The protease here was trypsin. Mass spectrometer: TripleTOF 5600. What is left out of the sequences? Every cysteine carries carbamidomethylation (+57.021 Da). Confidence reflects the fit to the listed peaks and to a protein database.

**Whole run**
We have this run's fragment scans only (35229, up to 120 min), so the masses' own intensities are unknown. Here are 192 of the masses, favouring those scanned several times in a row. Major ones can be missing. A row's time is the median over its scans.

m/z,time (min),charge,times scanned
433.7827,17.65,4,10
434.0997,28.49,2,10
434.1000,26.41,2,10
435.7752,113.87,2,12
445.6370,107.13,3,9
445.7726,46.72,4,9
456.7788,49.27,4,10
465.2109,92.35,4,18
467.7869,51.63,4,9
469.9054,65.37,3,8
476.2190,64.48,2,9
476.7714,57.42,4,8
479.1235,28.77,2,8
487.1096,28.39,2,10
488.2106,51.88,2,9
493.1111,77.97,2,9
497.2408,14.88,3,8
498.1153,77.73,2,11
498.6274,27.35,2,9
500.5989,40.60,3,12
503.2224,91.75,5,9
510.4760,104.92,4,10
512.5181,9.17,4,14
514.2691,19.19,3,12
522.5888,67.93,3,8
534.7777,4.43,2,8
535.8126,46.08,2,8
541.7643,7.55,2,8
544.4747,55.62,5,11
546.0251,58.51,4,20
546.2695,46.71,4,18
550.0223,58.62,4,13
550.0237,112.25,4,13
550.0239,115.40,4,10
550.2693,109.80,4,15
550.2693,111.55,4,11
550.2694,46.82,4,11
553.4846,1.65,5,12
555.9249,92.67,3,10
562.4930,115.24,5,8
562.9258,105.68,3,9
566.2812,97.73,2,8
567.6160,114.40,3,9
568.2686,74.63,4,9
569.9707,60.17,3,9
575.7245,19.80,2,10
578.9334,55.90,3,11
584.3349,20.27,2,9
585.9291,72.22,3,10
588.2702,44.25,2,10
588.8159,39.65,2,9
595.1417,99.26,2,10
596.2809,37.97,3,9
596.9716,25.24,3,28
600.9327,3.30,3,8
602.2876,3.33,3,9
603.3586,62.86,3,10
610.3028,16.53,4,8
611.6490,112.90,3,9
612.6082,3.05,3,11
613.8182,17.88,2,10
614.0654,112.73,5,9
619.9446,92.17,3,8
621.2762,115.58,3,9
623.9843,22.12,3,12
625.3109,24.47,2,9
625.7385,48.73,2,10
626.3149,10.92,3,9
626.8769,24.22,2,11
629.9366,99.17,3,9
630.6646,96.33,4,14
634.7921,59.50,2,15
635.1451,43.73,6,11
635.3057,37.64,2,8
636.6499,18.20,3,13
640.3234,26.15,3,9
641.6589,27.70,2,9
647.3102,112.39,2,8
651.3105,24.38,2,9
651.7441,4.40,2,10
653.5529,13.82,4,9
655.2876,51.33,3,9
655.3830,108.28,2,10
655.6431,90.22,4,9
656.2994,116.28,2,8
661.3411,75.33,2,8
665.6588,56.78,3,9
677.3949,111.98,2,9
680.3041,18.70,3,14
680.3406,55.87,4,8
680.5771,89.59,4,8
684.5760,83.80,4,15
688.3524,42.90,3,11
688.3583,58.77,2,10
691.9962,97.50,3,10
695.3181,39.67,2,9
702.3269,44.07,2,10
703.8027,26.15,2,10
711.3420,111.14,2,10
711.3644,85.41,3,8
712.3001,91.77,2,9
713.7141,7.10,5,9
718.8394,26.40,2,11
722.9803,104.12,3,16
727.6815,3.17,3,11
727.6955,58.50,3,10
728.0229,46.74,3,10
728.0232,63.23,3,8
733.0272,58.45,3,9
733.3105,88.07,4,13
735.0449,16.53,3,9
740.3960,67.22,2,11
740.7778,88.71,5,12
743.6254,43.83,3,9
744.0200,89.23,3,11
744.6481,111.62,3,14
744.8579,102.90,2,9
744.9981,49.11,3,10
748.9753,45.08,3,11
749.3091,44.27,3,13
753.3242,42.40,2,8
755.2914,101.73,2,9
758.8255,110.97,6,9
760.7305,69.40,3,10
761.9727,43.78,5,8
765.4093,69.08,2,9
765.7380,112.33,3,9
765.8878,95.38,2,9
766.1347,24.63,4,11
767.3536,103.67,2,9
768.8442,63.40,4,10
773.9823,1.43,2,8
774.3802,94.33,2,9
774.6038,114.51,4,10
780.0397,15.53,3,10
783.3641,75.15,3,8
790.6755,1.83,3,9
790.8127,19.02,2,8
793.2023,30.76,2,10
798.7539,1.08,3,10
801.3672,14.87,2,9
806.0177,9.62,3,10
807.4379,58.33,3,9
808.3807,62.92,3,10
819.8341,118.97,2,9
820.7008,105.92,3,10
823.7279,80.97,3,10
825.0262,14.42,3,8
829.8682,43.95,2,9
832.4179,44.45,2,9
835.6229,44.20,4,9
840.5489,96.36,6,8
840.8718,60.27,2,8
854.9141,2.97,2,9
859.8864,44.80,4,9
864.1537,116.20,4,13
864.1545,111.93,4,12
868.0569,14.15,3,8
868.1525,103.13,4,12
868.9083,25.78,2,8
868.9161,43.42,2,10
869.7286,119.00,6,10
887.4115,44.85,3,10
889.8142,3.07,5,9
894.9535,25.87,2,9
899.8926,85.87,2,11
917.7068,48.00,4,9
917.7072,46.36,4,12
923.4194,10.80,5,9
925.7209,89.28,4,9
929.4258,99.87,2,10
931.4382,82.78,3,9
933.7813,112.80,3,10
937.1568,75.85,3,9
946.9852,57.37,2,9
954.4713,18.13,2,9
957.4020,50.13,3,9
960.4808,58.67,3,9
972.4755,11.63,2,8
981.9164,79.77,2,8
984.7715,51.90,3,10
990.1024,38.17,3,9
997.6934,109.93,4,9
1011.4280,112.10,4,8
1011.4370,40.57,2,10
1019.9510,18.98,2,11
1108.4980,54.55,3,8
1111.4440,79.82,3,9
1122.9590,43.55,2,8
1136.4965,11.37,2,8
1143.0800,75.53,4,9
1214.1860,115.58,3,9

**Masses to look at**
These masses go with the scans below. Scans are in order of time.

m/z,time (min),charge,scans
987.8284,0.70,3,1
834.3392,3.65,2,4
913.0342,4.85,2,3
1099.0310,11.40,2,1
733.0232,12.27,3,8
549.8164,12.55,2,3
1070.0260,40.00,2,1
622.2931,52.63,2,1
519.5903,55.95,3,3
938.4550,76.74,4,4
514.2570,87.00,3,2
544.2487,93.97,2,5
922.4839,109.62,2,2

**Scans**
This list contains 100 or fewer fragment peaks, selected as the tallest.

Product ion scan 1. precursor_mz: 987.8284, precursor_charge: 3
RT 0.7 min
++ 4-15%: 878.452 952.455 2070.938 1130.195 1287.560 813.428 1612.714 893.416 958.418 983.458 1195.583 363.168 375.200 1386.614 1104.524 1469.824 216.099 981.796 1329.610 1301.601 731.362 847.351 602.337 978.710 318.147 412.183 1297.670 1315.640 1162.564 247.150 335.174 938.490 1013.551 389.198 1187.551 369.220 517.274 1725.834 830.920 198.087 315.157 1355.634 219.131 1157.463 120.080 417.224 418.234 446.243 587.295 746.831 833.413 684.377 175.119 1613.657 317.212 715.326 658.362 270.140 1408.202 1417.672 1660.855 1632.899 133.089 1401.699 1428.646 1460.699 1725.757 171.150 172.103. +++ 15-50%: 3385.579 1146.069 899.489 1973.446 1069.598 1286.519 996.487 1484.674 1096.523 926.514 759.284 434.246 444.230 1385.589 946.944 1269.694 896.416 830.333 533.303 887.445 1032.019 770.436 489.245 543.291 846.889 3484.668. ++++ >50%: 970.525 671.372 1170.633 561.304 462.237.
Peptide: RNDEEDAKEELYSLVTVAEVPQEGLK
Chance of being right: 0.99
Assigned peaks:
| m/z | ion |
|---|---|
| 317.21 | y3 |
| 671.37 | y6 |
| 770.44 | y7 |
| 899.49 | y8 |
| 970.53 | y9 |
| 1069.60 | y10 |
| 1170.63 | y11 |
| 1269.69 | y12 |
| 1469.82 | y14 |
| 1632.90 | y15 |
| 759.28 | b6 |
| 830.33 | b7 |
| 958.42 | b8 |
| 1329.61 | b11 |
| 746.83 | b12++ |
| 846.89 | b14++ |
| 896.42 | b15++ |
| 946.94 | b16++ |
| 996.49 | b17++ |
| 1032.02 | b18++ |
| 1096.52 | b19++ |
| 1146.07 | b20++ |
| 1408.20 | b25++ |
| 1301.60 | a11 |
| 412.18 | int. PQEG |

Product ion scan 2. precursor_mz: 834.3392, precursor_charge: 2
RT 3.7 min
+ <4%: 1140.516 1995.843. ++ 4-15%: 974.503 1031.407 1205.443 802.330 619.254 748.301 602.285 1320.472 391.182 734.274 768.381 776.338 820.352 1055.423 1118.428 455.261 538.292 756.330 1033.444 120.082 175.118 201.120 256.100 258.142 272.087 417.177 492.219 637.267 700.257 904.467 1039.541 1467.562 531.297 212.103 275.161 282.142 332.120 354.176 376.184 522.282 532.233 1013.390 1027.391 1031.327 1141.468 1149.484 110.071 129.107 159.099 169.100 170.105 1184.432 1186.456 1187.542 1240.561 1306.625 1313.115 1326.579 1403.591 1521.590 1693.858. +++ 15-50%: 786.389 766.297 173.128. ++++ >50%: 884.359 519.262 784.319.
Peptide: SLFDSSM[Oxidation]PST[Phospho]PM[Oxidation]QK
Chance of being right: 0.70
Close rivals: SLFDSSM[Oxidation]PS[Phospho]TPM[Oxidation]QK (0.30)
The peaks do not settle the modification site.
Assigned peaks (first sequence):
| m/z | ion |
|---|---|
| 519.26 | y4 |
| 884.36 | y7 |
| 1031.41 | y8 |
| 1118.43 | y9 |
| 1205.44 | y10 |
| 1320.47 | y11 |
| 1467.56 | y12 |
| 734.27 | y12++ |
| 201.12 | b2 |
| 784.32 | b7 |
| 1521.59 | b13 |
| 258.14 | y2-NH3 |
| 455.26 | y4-CH4SO |
| 602.29 | y5-H3PO4 |
| 786.39 | y7-H3PO4 |
| 1013.39 | y8-H2O |
| 1141.47 | y10-CH4SO |
| 532.23 | b5-H2O |
| 766.30 | b7-H2O |
| 173.13 | a2 |
| 120.08 | imm(F) |

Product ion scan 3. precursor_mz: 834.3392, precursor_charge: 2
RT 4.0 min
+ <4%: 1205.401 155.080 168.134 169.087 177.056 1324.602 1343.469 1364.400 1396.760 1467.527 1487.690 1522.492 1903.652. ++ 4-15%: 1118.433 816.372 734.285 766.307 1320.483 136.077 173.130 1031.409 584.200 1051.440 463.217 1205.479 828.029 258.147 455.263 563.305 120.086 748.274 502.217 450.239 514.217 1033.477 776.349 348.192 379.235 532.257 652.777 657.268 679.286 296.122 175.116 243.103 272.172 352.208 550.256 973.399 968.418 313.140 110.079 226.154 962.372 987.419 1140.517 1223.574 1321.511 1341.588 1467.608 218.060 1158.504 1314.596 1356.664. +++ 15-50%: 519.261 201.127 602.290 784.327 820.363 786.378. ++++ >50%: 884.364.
Peptide: SLFDSSM[Oxidation]PST[Phospho]PM[Oxidation]QK
Chance of being right: 0.90
Close rivals: SLFDSSM[Oxidation]PS[Phospho]TPM[Oxidation]QK (0.10)
The peaks do not settle the modification site.
Assigned peaks (first sequence):
| m/z | ion |
|---|---|
| 519.26 | y4 |
| 884.36 | y7 |
| 1031.41 | y8 |
| 1118.43 | y9 |
| 1205.48 | y10 |
| 1320.48 | y11 |
| 1467.53 | y12 |
| 734.29 | y12++ |
| 201.13 | b2 |
| 348.19 | b3 |
| 463.22 | b4 |
| 550.26 | b5 |
| 784.33 | b7 |
| 968.42 | b9 |
| 258.15 | y2-NH3 |
| 455.26 | y4-CH4SO |
| 602.29 | y5-H3PO4 |
| 786.38 | y7-H3PO4 |
| 820.36 | y7-CH4SO |
| 766.31 | b7-H2O |
| 1051.44 | b10-H3PO4 |
| 173.13 | a2 |

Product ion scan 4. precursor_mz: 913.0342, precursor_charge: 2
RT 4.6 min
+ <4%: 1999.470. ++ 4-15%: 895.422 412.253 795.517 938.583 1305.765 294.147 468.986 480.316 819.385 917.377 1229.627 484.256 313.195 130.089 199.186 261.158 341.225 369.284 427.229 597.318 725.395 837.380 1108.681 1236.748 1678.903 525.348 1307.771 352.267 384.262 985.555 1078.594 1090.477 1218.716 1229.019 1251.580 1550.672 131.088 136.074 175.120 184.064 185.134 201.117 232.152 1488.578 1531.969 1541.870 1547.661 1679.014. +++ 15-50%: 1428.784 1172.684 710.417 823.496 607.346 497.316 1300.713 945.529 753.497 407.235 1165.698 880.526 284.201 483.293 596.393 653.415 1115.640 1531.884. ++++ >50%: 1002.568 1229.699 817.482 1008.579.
Peptide: VAILGAAGGIGQPLSLLM[Oxidation]K
Chance of being right: 0.99
Assigned peaks:
| m/z | ion |
|---|---|
| 294.15 | y2 |
| 407.24 | y3 |
| 607.35 | y5 |
| 817.48 | y7 |
| 945.53 | y8 |
| 1002.57 | y9 |
| 1115.64 | y10 |
| 1172.68 | y11 |
| 1229.70 | y12 |
| 1300.71 | y13 |
| 1428.78 | y15 |
| 1541.87 | y16 |
| 284.20 | b3 |
| 525.35 | b6 |
| 710.42 | b9 |
| 823.50 | b10 |
| 880.53 | b11 |
| 1008.58 | b12 |
| 1218.72 | b14 |
| 1305.77 | b15 |
| 130.09 | y1-NH3 |
| 985.56 | y9-NH3 |
| 1165.70 | y12-CH4SO |
| 1307.77 | y14-CH4SO |

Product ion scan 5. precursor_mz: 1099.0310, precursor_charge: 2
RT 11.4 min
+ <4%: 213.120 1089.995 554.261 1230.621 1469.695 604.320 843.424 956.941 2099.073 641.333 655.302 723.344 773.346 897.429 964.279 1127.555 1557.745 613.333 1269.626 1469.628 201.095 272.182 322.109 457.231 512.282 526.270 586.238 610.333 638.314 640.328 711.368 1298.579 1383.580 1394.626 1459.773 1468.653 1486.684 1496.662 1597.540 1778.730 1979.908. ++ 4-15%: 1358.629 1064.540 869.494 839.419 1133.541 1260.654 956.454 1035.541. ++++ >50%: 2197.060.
Peptide: ALTPEQAQPQPS[Phospho]PPAVTADKA
Chance of being right: 0.85
Close rivals: ALTPEQAQPQPSPPAVT[Phospho]ADKA (0.05)
The peaks do not settle the modification site.
Assigned peaks (first sequence):
| m/z | ion |
|---|---|
| 604.32 | y6 |
| 1133.54 | y11 |
| 1358.63 | y13 |
| 1486.68 | y14 |
| 1557.75 | y15 |
| 956.45 | y18++ |
| 640.33 | b6 |
| 711.37 | b7 |
| 839.42 | b8 |
| 1064.54 | b10 |
| 1979.91 | b19 |
| 1035.54 | y11-H3PO4 |
| 1260.65 | y13-H3PO4 |
| 1469.70 | y14-NH3 |
| 1459.77 | y15-H3PO4 |
| 1230.62 | b12-H3PO4 |
| 2197.06 | parent |

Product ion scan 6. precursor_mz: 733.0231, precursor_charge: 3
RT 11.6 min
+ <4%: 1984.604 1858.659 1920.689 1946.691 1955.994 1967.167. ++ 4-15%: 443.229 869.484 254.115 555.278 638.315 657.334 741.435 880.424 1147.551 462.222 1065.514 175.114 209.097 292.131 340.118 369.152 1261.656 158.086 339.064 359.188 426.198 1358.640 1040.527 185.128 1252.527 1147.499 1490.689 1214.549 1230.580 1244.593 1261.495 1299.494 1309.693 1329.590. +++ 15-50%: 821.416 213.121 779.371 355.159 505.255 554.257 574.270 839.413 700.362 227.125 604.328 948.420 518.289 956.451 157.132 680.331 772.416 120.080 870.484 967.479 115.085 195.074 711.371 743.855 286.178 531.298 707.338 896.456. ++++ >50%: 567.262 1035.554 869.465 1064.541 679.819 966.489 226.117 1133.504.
The same neutral mass as scan 5, in a different charge state and at about the same time. Recurring here: scan 5's b7, b8, b10, y6, y13 and y18++.
Peptide: ALTPEQAQPQPS[Phospho]PPAVTADKA
Chance of being right: 0.99
Assigned peaks:
| m/z | ion |
|---|---|
| 505.26 | y5 |
| 604.33 | y6 |
| 772.42 | y8 |
| 869.47 | y9 |
| 1133.50 | y11 |
| 567.26 | y11++ |
| 1358.64 | y13 |
| 679.82 | y13++ |
| 743.86 | y14++ |
| 779.37 | y15++ |
| 956.45 | y18++ |
| 185.13 | b2 |
| 286.18 | b3 |
| 711.37 | b7 |
| 839.41 | b8 |
| 1064.54 | b10 |
| 158.09 | y3-H2O++ |
| 1035.55 | y11-H3PO4 |
| 821.42 | b8-H2O |
| 157.13 | a2 |
| 700.36 | parent-H3PO4+++ |
| 226.12 | int. QP |
| 355.16 | int. PEQ |
| 426.20 | int. PEQA |
| 554.26 | int. PEQAQ |
| 555.28 | int. PAVTAD |

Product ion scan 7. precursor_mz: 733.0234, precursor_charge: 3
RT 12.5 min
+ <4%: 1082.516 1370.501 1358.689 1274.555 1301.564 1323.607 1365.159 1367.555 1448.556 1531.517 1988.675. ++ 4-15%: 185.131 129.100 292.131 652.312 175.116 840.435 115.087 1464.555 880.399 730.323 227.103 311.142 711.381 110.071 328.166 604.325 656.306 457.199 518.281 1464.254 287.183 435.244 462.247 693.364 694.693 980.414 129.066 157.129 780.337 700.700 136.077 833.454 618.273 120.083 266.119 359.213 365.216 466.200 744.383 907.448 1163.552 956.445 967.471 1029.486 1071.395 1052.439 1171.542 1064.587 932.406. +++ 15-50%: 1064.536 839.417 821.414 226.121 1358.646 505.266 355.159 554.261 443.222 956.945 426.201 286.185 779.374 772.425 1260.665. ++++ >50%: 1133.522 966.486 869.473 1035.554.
The same precursor as scan 6. Shared peaks include scan 6's y5, y6, y8, y9, y11, y13, y15++ and y18++.
Peptide: ALTPEQAQPQPS[Phospho]PPAVTADKA
Chance of being right: 0.99
Assigned peaks:
| m/z | ion |
|---|---|
| 505.27 | y5 |
| 604.33 | y6 |
| 772.43 | y8 |
| 869.47 | y9 |
| 435.24 | y9++ |
| 1133.52 | y11 |
| 1358.65 | y13 |
| 779.37 | y15++ |
| 956.45 | y18++ |
| 185.13 | b2 |
| 711.38 | b7 |
| 839.42 | b8 |
| 1064.54 | b10 |
| 1035.55 | y11-H3PO4 |
| 518.28 | y11-H3PO4++ |
| 1260.67 | y13-H3PO4 |
| 907.45 | y18-H3PO4++ |
| 365.22 | b4-H2O |
| 693.36 | b7-H2O |
| 821.41 | b8-H2O |
| 226.12 | int. QP |
| 227.10 | int. PE |
| 328.17 | int. QAQ |
| 426.20 | int. PEQA |
| 554.26 | int. PEQAQ |

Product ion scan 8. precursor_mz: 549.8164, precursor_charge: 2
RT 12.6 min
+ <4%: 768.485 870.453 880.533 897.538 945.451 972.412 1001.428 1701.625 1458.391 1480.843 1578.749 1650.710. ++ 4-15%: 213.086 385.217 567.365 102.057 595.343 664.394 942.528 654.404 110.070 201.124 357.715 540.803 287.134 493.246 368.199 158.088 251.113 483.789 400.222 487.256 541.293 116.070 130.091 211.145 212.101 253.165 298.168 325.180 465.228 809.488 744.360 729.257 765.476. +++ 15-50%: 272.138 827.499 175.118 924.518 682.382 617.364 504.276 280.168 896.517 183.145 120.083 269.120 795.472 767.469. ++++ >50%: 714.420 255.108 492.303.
Peptide: DRLPLSLER
Chance of being right: 0.99
Assigned peaks:
| m/z | ion |
|---|---|
| 175.12 | y1 |
| 504.28 | y4 |
| 617.36 | y5 |
| 714.42 | y6 |
| 357.72 | y6++ |
| 827.50 | y7 |
| 492.30 | y8++ |
| 272.14 | b2 |
| 385.22 | b3 |
| 682.38 | b6 |
| 795.47 | b7 |
| 924.52 | b8 |
| 287.13 | y2-NH3 |
| 400.22 | y3-NH3 |
| 487.26 | y4-NH3 |
| 809.49 | y7-H2O |
| 483.79 | y8-NH3++ |
| 255.11 | b2-NH3 |
| 368.20 | b3-NH3 |
| 896.52 | a8 |
| 540.80 | parent-H2O++ |
| 541.29 | parent-NH3++ |
| 201.12 | int. LS |
| 211.15 | int. LP |

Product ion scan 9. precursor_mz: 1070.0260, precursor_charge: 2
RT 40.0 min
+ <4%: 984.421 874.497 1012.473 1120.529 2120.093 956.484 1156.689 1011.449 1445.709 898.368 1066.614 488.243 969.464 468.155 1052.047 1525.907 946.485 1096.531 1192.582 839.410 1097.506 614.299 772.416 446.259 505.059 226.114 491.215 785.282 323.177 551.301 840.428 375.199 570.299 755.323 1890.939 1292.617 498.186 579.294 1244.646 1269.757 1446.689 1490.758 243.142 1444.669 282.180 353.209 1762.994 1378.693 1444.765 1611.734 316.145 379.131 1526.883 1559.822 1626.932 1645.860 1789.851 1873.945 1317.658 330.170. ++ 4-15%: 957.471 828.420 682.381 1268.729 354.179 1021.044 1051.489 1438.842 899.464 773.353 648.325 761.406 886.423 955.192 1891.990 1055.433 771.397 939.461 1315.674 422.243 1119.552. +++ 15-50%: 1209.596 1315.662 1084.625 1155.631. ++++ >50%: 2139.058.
Peptide: GGSSGS[Phospho]TSGLLAPLLLSDDLAK
Chance of being right: 0.40
Close rivals: GGSS[Phospho]GSTSGLLAPLLLSDDLAK (0.30); GGS[Phospho]SGSTSGLLAPLLLSDDLAK (0.20)
The peaks do not settle the modification site.
Assigned peaks (first sequence):
| m/z | ion |
|---|---|
| 446.26 | y4 |
| 648.33 | y6 |
| 761.41 | y7 |
| 874.50 | y8 |
| 1084.63 | y10 |
| 1268.73 | y12 |
| 1438.84 | y14 |
| 1525.91 | y15 |
| 1626.93 | y16 |
| 984.42 | b11 |
| 1055.43 | b12 |
| 1066.61 | y10-H2O |
| 773.35 | b10-H3PO4 |
| 886.42 | b11-H3PO4 |
| 957.47 | b12-H3PO4 |
| 1021.04 | parent-H3PO4++ |
| 2139.06 | parent |
| 282.18 | int. LAP |

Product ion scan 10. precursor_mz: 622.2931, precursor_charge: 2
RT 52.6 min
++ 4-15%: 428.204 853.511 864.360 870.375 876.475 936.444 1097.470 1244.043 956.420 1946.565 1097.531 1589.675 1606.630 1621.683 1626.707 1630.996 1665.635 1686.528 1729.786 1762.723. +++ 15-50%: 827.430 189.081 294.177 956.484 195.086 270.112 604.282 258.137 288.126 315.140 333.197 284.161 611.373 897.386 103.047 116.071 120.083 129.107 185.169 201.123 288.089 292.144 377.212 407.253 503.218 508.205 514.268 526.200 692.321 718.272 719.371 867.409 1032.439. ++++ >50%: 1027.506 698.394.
Peptide: DTAEESGFLFK
Chance of being right: 0.98
Assigned peaks:
| m/z | ion |
|---|---|
| 294.18 | y2 |
| 698.39 | y6 |
| 827.43 | y7 |
| 956.48 | y8 |
| 1027.51 | y9 |
| 514.27 | y9++ |
| 1097.47 | b10 |
| 270.11 | b3-H2O |
| 120.08 | imm(F) |

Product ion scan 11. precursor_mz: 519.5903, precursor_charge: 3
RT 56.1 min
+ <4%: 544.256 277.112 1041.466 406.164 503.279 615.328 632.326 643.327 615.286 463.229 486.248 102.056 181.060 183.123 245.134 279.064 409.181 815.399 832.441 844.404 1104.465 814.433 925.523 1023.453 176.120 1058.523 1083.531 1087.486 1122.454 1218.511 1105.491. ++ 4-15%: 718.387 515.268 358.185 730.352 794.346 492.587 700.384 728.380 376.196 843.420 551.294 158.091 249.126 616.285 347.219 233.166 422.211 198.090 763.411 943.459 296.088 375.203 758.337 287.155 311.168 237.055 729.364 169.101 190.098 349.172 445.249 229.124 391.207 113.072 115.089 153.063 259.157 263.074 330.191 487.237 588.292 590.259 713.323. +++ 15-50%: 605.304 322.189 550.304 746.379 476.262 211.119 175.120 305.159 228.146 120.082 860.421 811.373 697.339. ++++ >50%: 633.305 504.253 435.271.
Peptide: ARFEELNM[Oxidation]DLFR
Chance of being right: 0.99
Assigned peaks:
| m/z | ion |
|---|---|
| 175.12 | y1 |
| 322.19 | y2 |
| 435.27 | y3 |
| 550.30 | y4 |
| 697.34 | y5 |
| 349.17 | y5++ |
| 811.37 | y6 |
| 228.15 | b2 |
| 504.25 | b4 |
| 633.31 | b5 |
| 746.38 | b6 |
| 860.42 | b7 |
| 158.09 | y1-NH3 |
| 305.16 | y2-NH3 |
| 794.35 | y6-NH3 |
| 211.12 | b2-NH3 |
| 358.19 | b3-NH3 |
| 486.25 | b4-H2O |
| 487.24 | b4-NH3 |
| 615.29 | b5-H2O |
| 728.38 | b6-H2O |
| 729.36 | b6-NH3 |
| 422.21 | b7-NH3++ |
| 1104.47 | b9-H2O |
| 347.22 | a3 |
| 476.26 | a4 |
| 605.30 | a5 |
| 718.39 | a6 |
| 406.16 | int. FEE |
| 102.06 | imm(E) |
| 120.08 | imm(F) |

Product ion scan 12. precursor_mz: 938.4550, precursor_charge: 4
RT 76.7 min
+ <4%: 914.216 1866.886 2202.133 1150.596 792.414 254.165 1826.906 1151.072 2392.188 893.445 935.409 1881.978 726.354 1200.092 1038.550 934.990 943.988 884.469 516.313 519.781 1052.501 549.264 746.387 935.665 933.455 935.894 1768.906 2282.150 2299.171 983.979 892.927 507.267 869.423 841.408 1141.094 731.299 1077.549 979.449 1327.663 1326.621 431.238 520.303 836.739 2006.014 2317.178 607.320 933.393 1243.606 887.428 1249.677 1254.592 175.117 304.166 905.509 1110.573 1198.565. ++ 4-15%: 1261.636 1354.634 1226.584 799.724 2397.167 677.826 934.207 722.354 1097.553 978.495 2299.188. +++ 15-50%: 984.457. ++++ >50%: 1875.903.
Peptide: PRPAAGGDFDIEQPPVHTPSPRS[Phospho]PSVGEFELVER
Chance of being right: 0.80
Close rivals: PRPAAGGDFDIEQPPVHTPS[Phospho]PRSPSVGEFELVER (0.15); PRPAAGGDFDIEQPPVHTPSPRSPS[Phospho]VGEFELVER (0.05)
The peaks do not settle the modification site.
Assigned peaks (first sequence):
| m/z | ion |
|---|---|
| 175.12 | y1 |
| 304.17 | y2 |
| 516.31 | y4 |
| 792.41 | y6 |
| 978.50 | y8 |
| 1077.55 | y9 |
| 1261.64 | y11 |
| 841.41 | y14++ |
| 933.46 | y16++ |
| 983.98 | y17++ |
| 1052.50 | y18++ |
| 2397.17 | y21 |
| 799.72 | y21+++ |
| 254.17 | b2 |
| 607.32 | b7 |
| 722.35 | b8 |
| 869.42 | b9 |
| 984.46 | b10 |
| 1097.55 | b11 |
| 549.26 | b11++ |
| 1226.58 | b12 |
| 1354.63 | b13 |
| 677.83 | b13++ |
| 726.35 | b14++ |
| 892.93 | b17++ |
| 884.47 | y16-H3PO4++ |
| 934.99 | y17-H3PO4++ |
| 2006.01 | y18-H3PO4 |
| 2202.13 | y20-H3PO4 |
| 2299.19 | y21-H3PO4 |
| 1254.59 | y22-NH3++ |
| 2392.19 | b23-H3PO4 |
| 934.21 | parent-NH3++++ |
| 1875.90 | parent++ |
| 431.24 | int. PPVH |

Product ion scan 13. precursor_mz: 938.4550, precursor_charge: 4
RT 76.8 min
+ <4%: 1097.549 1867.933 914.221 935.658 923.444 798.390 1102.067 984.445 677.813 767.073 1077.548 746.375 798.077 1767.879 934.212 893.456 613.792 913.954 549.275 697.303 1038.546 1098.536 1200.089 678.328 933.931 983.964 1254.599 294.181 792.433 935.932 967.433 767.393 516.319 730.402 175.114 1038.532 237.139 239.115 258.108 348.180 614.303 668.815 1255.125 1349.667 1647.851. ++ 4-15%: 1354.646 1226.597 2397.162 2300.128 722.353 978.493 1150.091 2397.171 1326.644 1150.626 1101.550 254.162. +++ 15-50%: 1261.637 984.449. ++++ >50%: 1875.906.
Peptide: PRPAAGGDFDIEQPPVHT[Phospho]PSPRSPSVGEFELVER
Chance of being right: 0.45
Close rivals: PRPAAGGDFDIEQPPVHTPSPRS[Phospho]PSVGEFELVER (0.25); PRPAAGGDFDIEQPPVHTPS[Phospho]PRSPSVGEFELVER (0.15)
The peaks do not settle the modification site.
Assigned peaks (first sequence):
| m/z | ion |
|---|---|
| 516.32 | y4 |
| 792.43 | y6 |
| 978.49 | y8 |
| 1077.55 | y9 |
| 1261.64 | y11 |
| 893.46 | y16++ |
| 983.96 | y17++ |
| 2300.13 | y20 |
| 2397.16 | y21 |
| 254.16 | b2 |
| 722.35 | b8 |
| 984.45 | b10 |
| 1097.55 | b11 |
| 549.28 | b11++ |
| 1226.60 | b12 |
| 613.79 | b12++ |
| 1354.65 | b13 |
| 677.81 | b13++ |
| 1101.55 | y20-H3PO4++ |
| 1150.09 | y21-H3PO4++ |
| 1254.60 | y22-NH3++ |
| 967.43 | b10-NH3 |
| 668.82 | b13-H2O++ |
| 1767.88 | b17-NH3 |
| 1867.93 | b18-H3PO4 |
| 1326.64 | a13 |
| 913.95 | parent-H3PO4++++ |
| 934.21 | parent-NH3++++ |
| 1875.91 | parent++ |
| 258.11 | int. EQ |
| 294.18 | int. PPV |

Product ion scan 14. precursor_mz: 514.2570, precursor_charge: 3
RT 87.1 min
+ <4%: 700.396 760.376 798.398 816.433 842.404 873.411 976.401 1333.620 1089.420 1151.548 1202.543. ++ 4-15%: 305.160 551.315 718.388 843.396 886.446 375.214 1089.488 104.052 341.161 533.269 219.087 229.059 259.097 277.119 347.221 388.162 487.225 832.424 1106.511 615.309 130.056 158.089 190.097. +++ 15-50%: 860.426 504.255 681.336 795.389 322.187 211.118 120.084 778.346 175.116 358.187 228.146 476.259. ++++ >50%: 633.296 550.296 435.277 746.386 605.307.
Relative to scan 11, this peptide measures about 16.00 Da lighter. The peaks in common include scan 11's b4, b5, b6, b7, y1, y2, y3 and y4. Shifted by that mass: that scan's y5 to 681.34, y6 to 795.39.
Peptide: ARFEELNMDLFR
Chance of being right: 0.99
Assigned peaks:
| m/z | ion |
|---|---|
| 175.12 | y1 |
| 322.19 | y2 |
| 435.28 | y3 |
| 550.30 | y4 |
| 681.34 | y5 |
| 795.39 | y6 |
| 228.15 | b2 |
| 375.21 | b3 |
| 504.26 | b4 |
| 633.30 | b5 |
| 746.39 | b6 |
| 860.43 | b7 |
| 1106.51 | b9 |
| 305.16 | y2-NH3 |
| 533.27 | y4-NH3 |
| 778.35 | y6-NH3 |
| 211.12 | b2-NH3 |
| 358.19 | b3-NH3 |
| 487.23 | b4-NH3 |
| 842.40 | b7-H2O |
| 843.40 | b7-NH3 |
| 1089.49 | b9-NH3 |
| 1202.54 | b10-NH3 |
| 347.22 | a3 |
| 476.26 | a4 |
| 605.31 | a5 |
| 718.39 | a6 |
| 277.12 | int. FE |
| 104.05 | imm(M) |
| 120.08 | imm(F) |

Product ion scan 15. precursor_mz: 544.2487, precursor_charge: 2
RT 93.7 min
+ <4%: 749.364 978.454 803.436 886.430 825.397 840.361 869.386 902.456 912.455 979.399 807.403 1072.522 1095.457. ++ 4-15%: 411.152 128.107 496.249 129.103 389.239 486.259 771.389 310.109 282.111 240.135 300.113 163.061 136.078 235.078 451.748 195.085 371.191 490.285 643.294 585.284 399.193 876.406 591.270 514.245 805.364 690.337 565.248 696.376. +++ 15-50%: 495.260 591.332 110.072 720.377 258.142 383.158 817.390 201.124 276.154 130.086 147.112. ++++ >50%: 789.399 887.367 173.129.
Peptide: SIS[Phospho]ETTLEK
Chance of being right: 0.99
Assigned peaks:
| m/z | ion |
|---|---|
| 147.11 | y1 |
| 276.15 | y2 |
| 389.24 | y3 |
| 490.29 | y4 |
| 591.33 | y5 |
| 720.38 | y6 |
| 887.37 | y7 |
| 201.12 | b2 |
| 129.10 | y1-H2O |
| 130.09 | y1-NH3 |
| 258.14 | y2-H2O |
| 789.40 | y7-H3PO4 |
| 451.75 | y8-H3PO4++ |
| 399.19 | b4-H3PO4 |
| 173.13 | a2 |
| 495.26 | parent-H3PO4++ |

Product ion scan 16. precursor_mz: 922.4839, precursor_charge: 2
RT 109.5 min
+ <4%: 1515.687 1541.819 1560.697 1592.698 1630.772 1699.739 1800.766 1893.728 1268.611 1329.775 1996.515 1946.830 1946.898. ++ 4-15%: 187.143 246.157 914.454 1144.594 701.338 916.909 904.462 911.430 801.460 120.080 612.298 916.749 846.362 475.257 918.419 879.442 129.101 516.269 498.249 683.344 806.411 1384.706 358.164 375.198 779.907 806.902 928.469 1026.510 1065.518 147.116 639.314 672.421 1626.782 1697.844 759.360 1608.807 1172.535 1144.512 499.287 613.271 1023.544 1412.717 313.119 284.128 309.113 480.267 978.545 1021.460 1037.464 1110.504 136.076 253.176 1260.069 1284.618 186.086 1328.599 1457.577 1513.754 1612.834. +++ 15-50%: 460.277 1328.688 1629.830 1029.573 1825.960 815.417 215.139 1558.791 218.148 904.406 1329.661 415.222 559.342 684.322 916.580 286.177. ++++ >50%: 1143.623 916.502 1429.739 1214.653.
Peptide: TLAETNANLDEIVELAK
Chance of being right: 0.99
Assigned peaks:
| m/z | ion |
|---|---|
| 218.15 | y2 |
| 460.28 | y4 |
| 559.34 | y5 |
| 672.42 | y6 |
| 801.46 | y7 |
| 916.50 | y8 |
| 1029.57 | y9 |
| 1143.62 | y10 |
| 1214.65 | y11 |
| 1328.69 | y12 |
| 1429.74 | y13 |
| 1558.79 | y14 |
| 779.91 | y14++ |
| 1629.83 | y15 |
| 815.42 | y15++ |
| 215.14 | b2 |
| 286.18 | b3 |
| 415.22 | b4 |
| 516.27 | b5 |
| 701.34 | b7 |
| 928.47 | b9 |
| 1172.54 | b11 |
| 1384.71 | b13 |
| 1513.75 | b14 |
| 1697.84 | b16 |
| 129.10 | y1-H2O |
| 1412.72 | y13-NH3 |
| 1612.83 | y15-NH3 |
| 806.41 | y15-H2O++ |
| 806.90 | y15-NH3++ |
| 498.25 | b5-H2O |
| 612.30 | b6-H2O |
| 613.27 | b6-NH3 |
| 683.34 | b7-H2O |
| 684.32 | b7-NH3 |
| 911.43 | b9-NH3 |
| 1268.61 | b12-NH3 |
| 1608.81 | b15-H2O |
| 187.14 | a2 |
| 186.09 | int. NA |

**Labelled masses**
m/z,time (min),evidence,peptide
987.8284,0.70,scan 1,RNDEEDAKEELYSLVTVAEVPQEGLK
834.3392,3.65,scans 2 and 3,SLFDSSM[Oxidation]PST[Phospho]PM[Oxidation]QK (site uncertain)
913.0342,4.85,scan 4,VAILGAAGGIGQPLSLLM[Oxidation]K
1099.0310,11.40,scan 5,ALTPEQAQPQPS[Phospho]PPAVTADKA (site uncertain)
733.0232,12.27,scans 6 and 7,ALTPEQAQPQPS[Phospho]PPAVTADKA
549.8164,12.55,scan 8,DRLPLSLER
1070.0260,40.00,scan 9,GGSSGS[Phospho]TSGLLAPLLLSDDLAK (site uncertain)
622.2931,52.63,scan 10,DTAEESGFLFK
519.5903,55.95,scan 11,ARFEELNM[Oxidation]DLFR
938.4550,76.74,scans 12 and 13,PRPAAGGDFDIEQPPVHTPSPRS[Phospho]PSVGEFELVER (site uncertain)
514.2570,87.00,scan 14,ARFEELNMDLFR
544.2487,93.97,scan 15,SIS[Phospho]ETTLEK
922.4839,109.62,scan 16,TLAETNANLDEIVELAK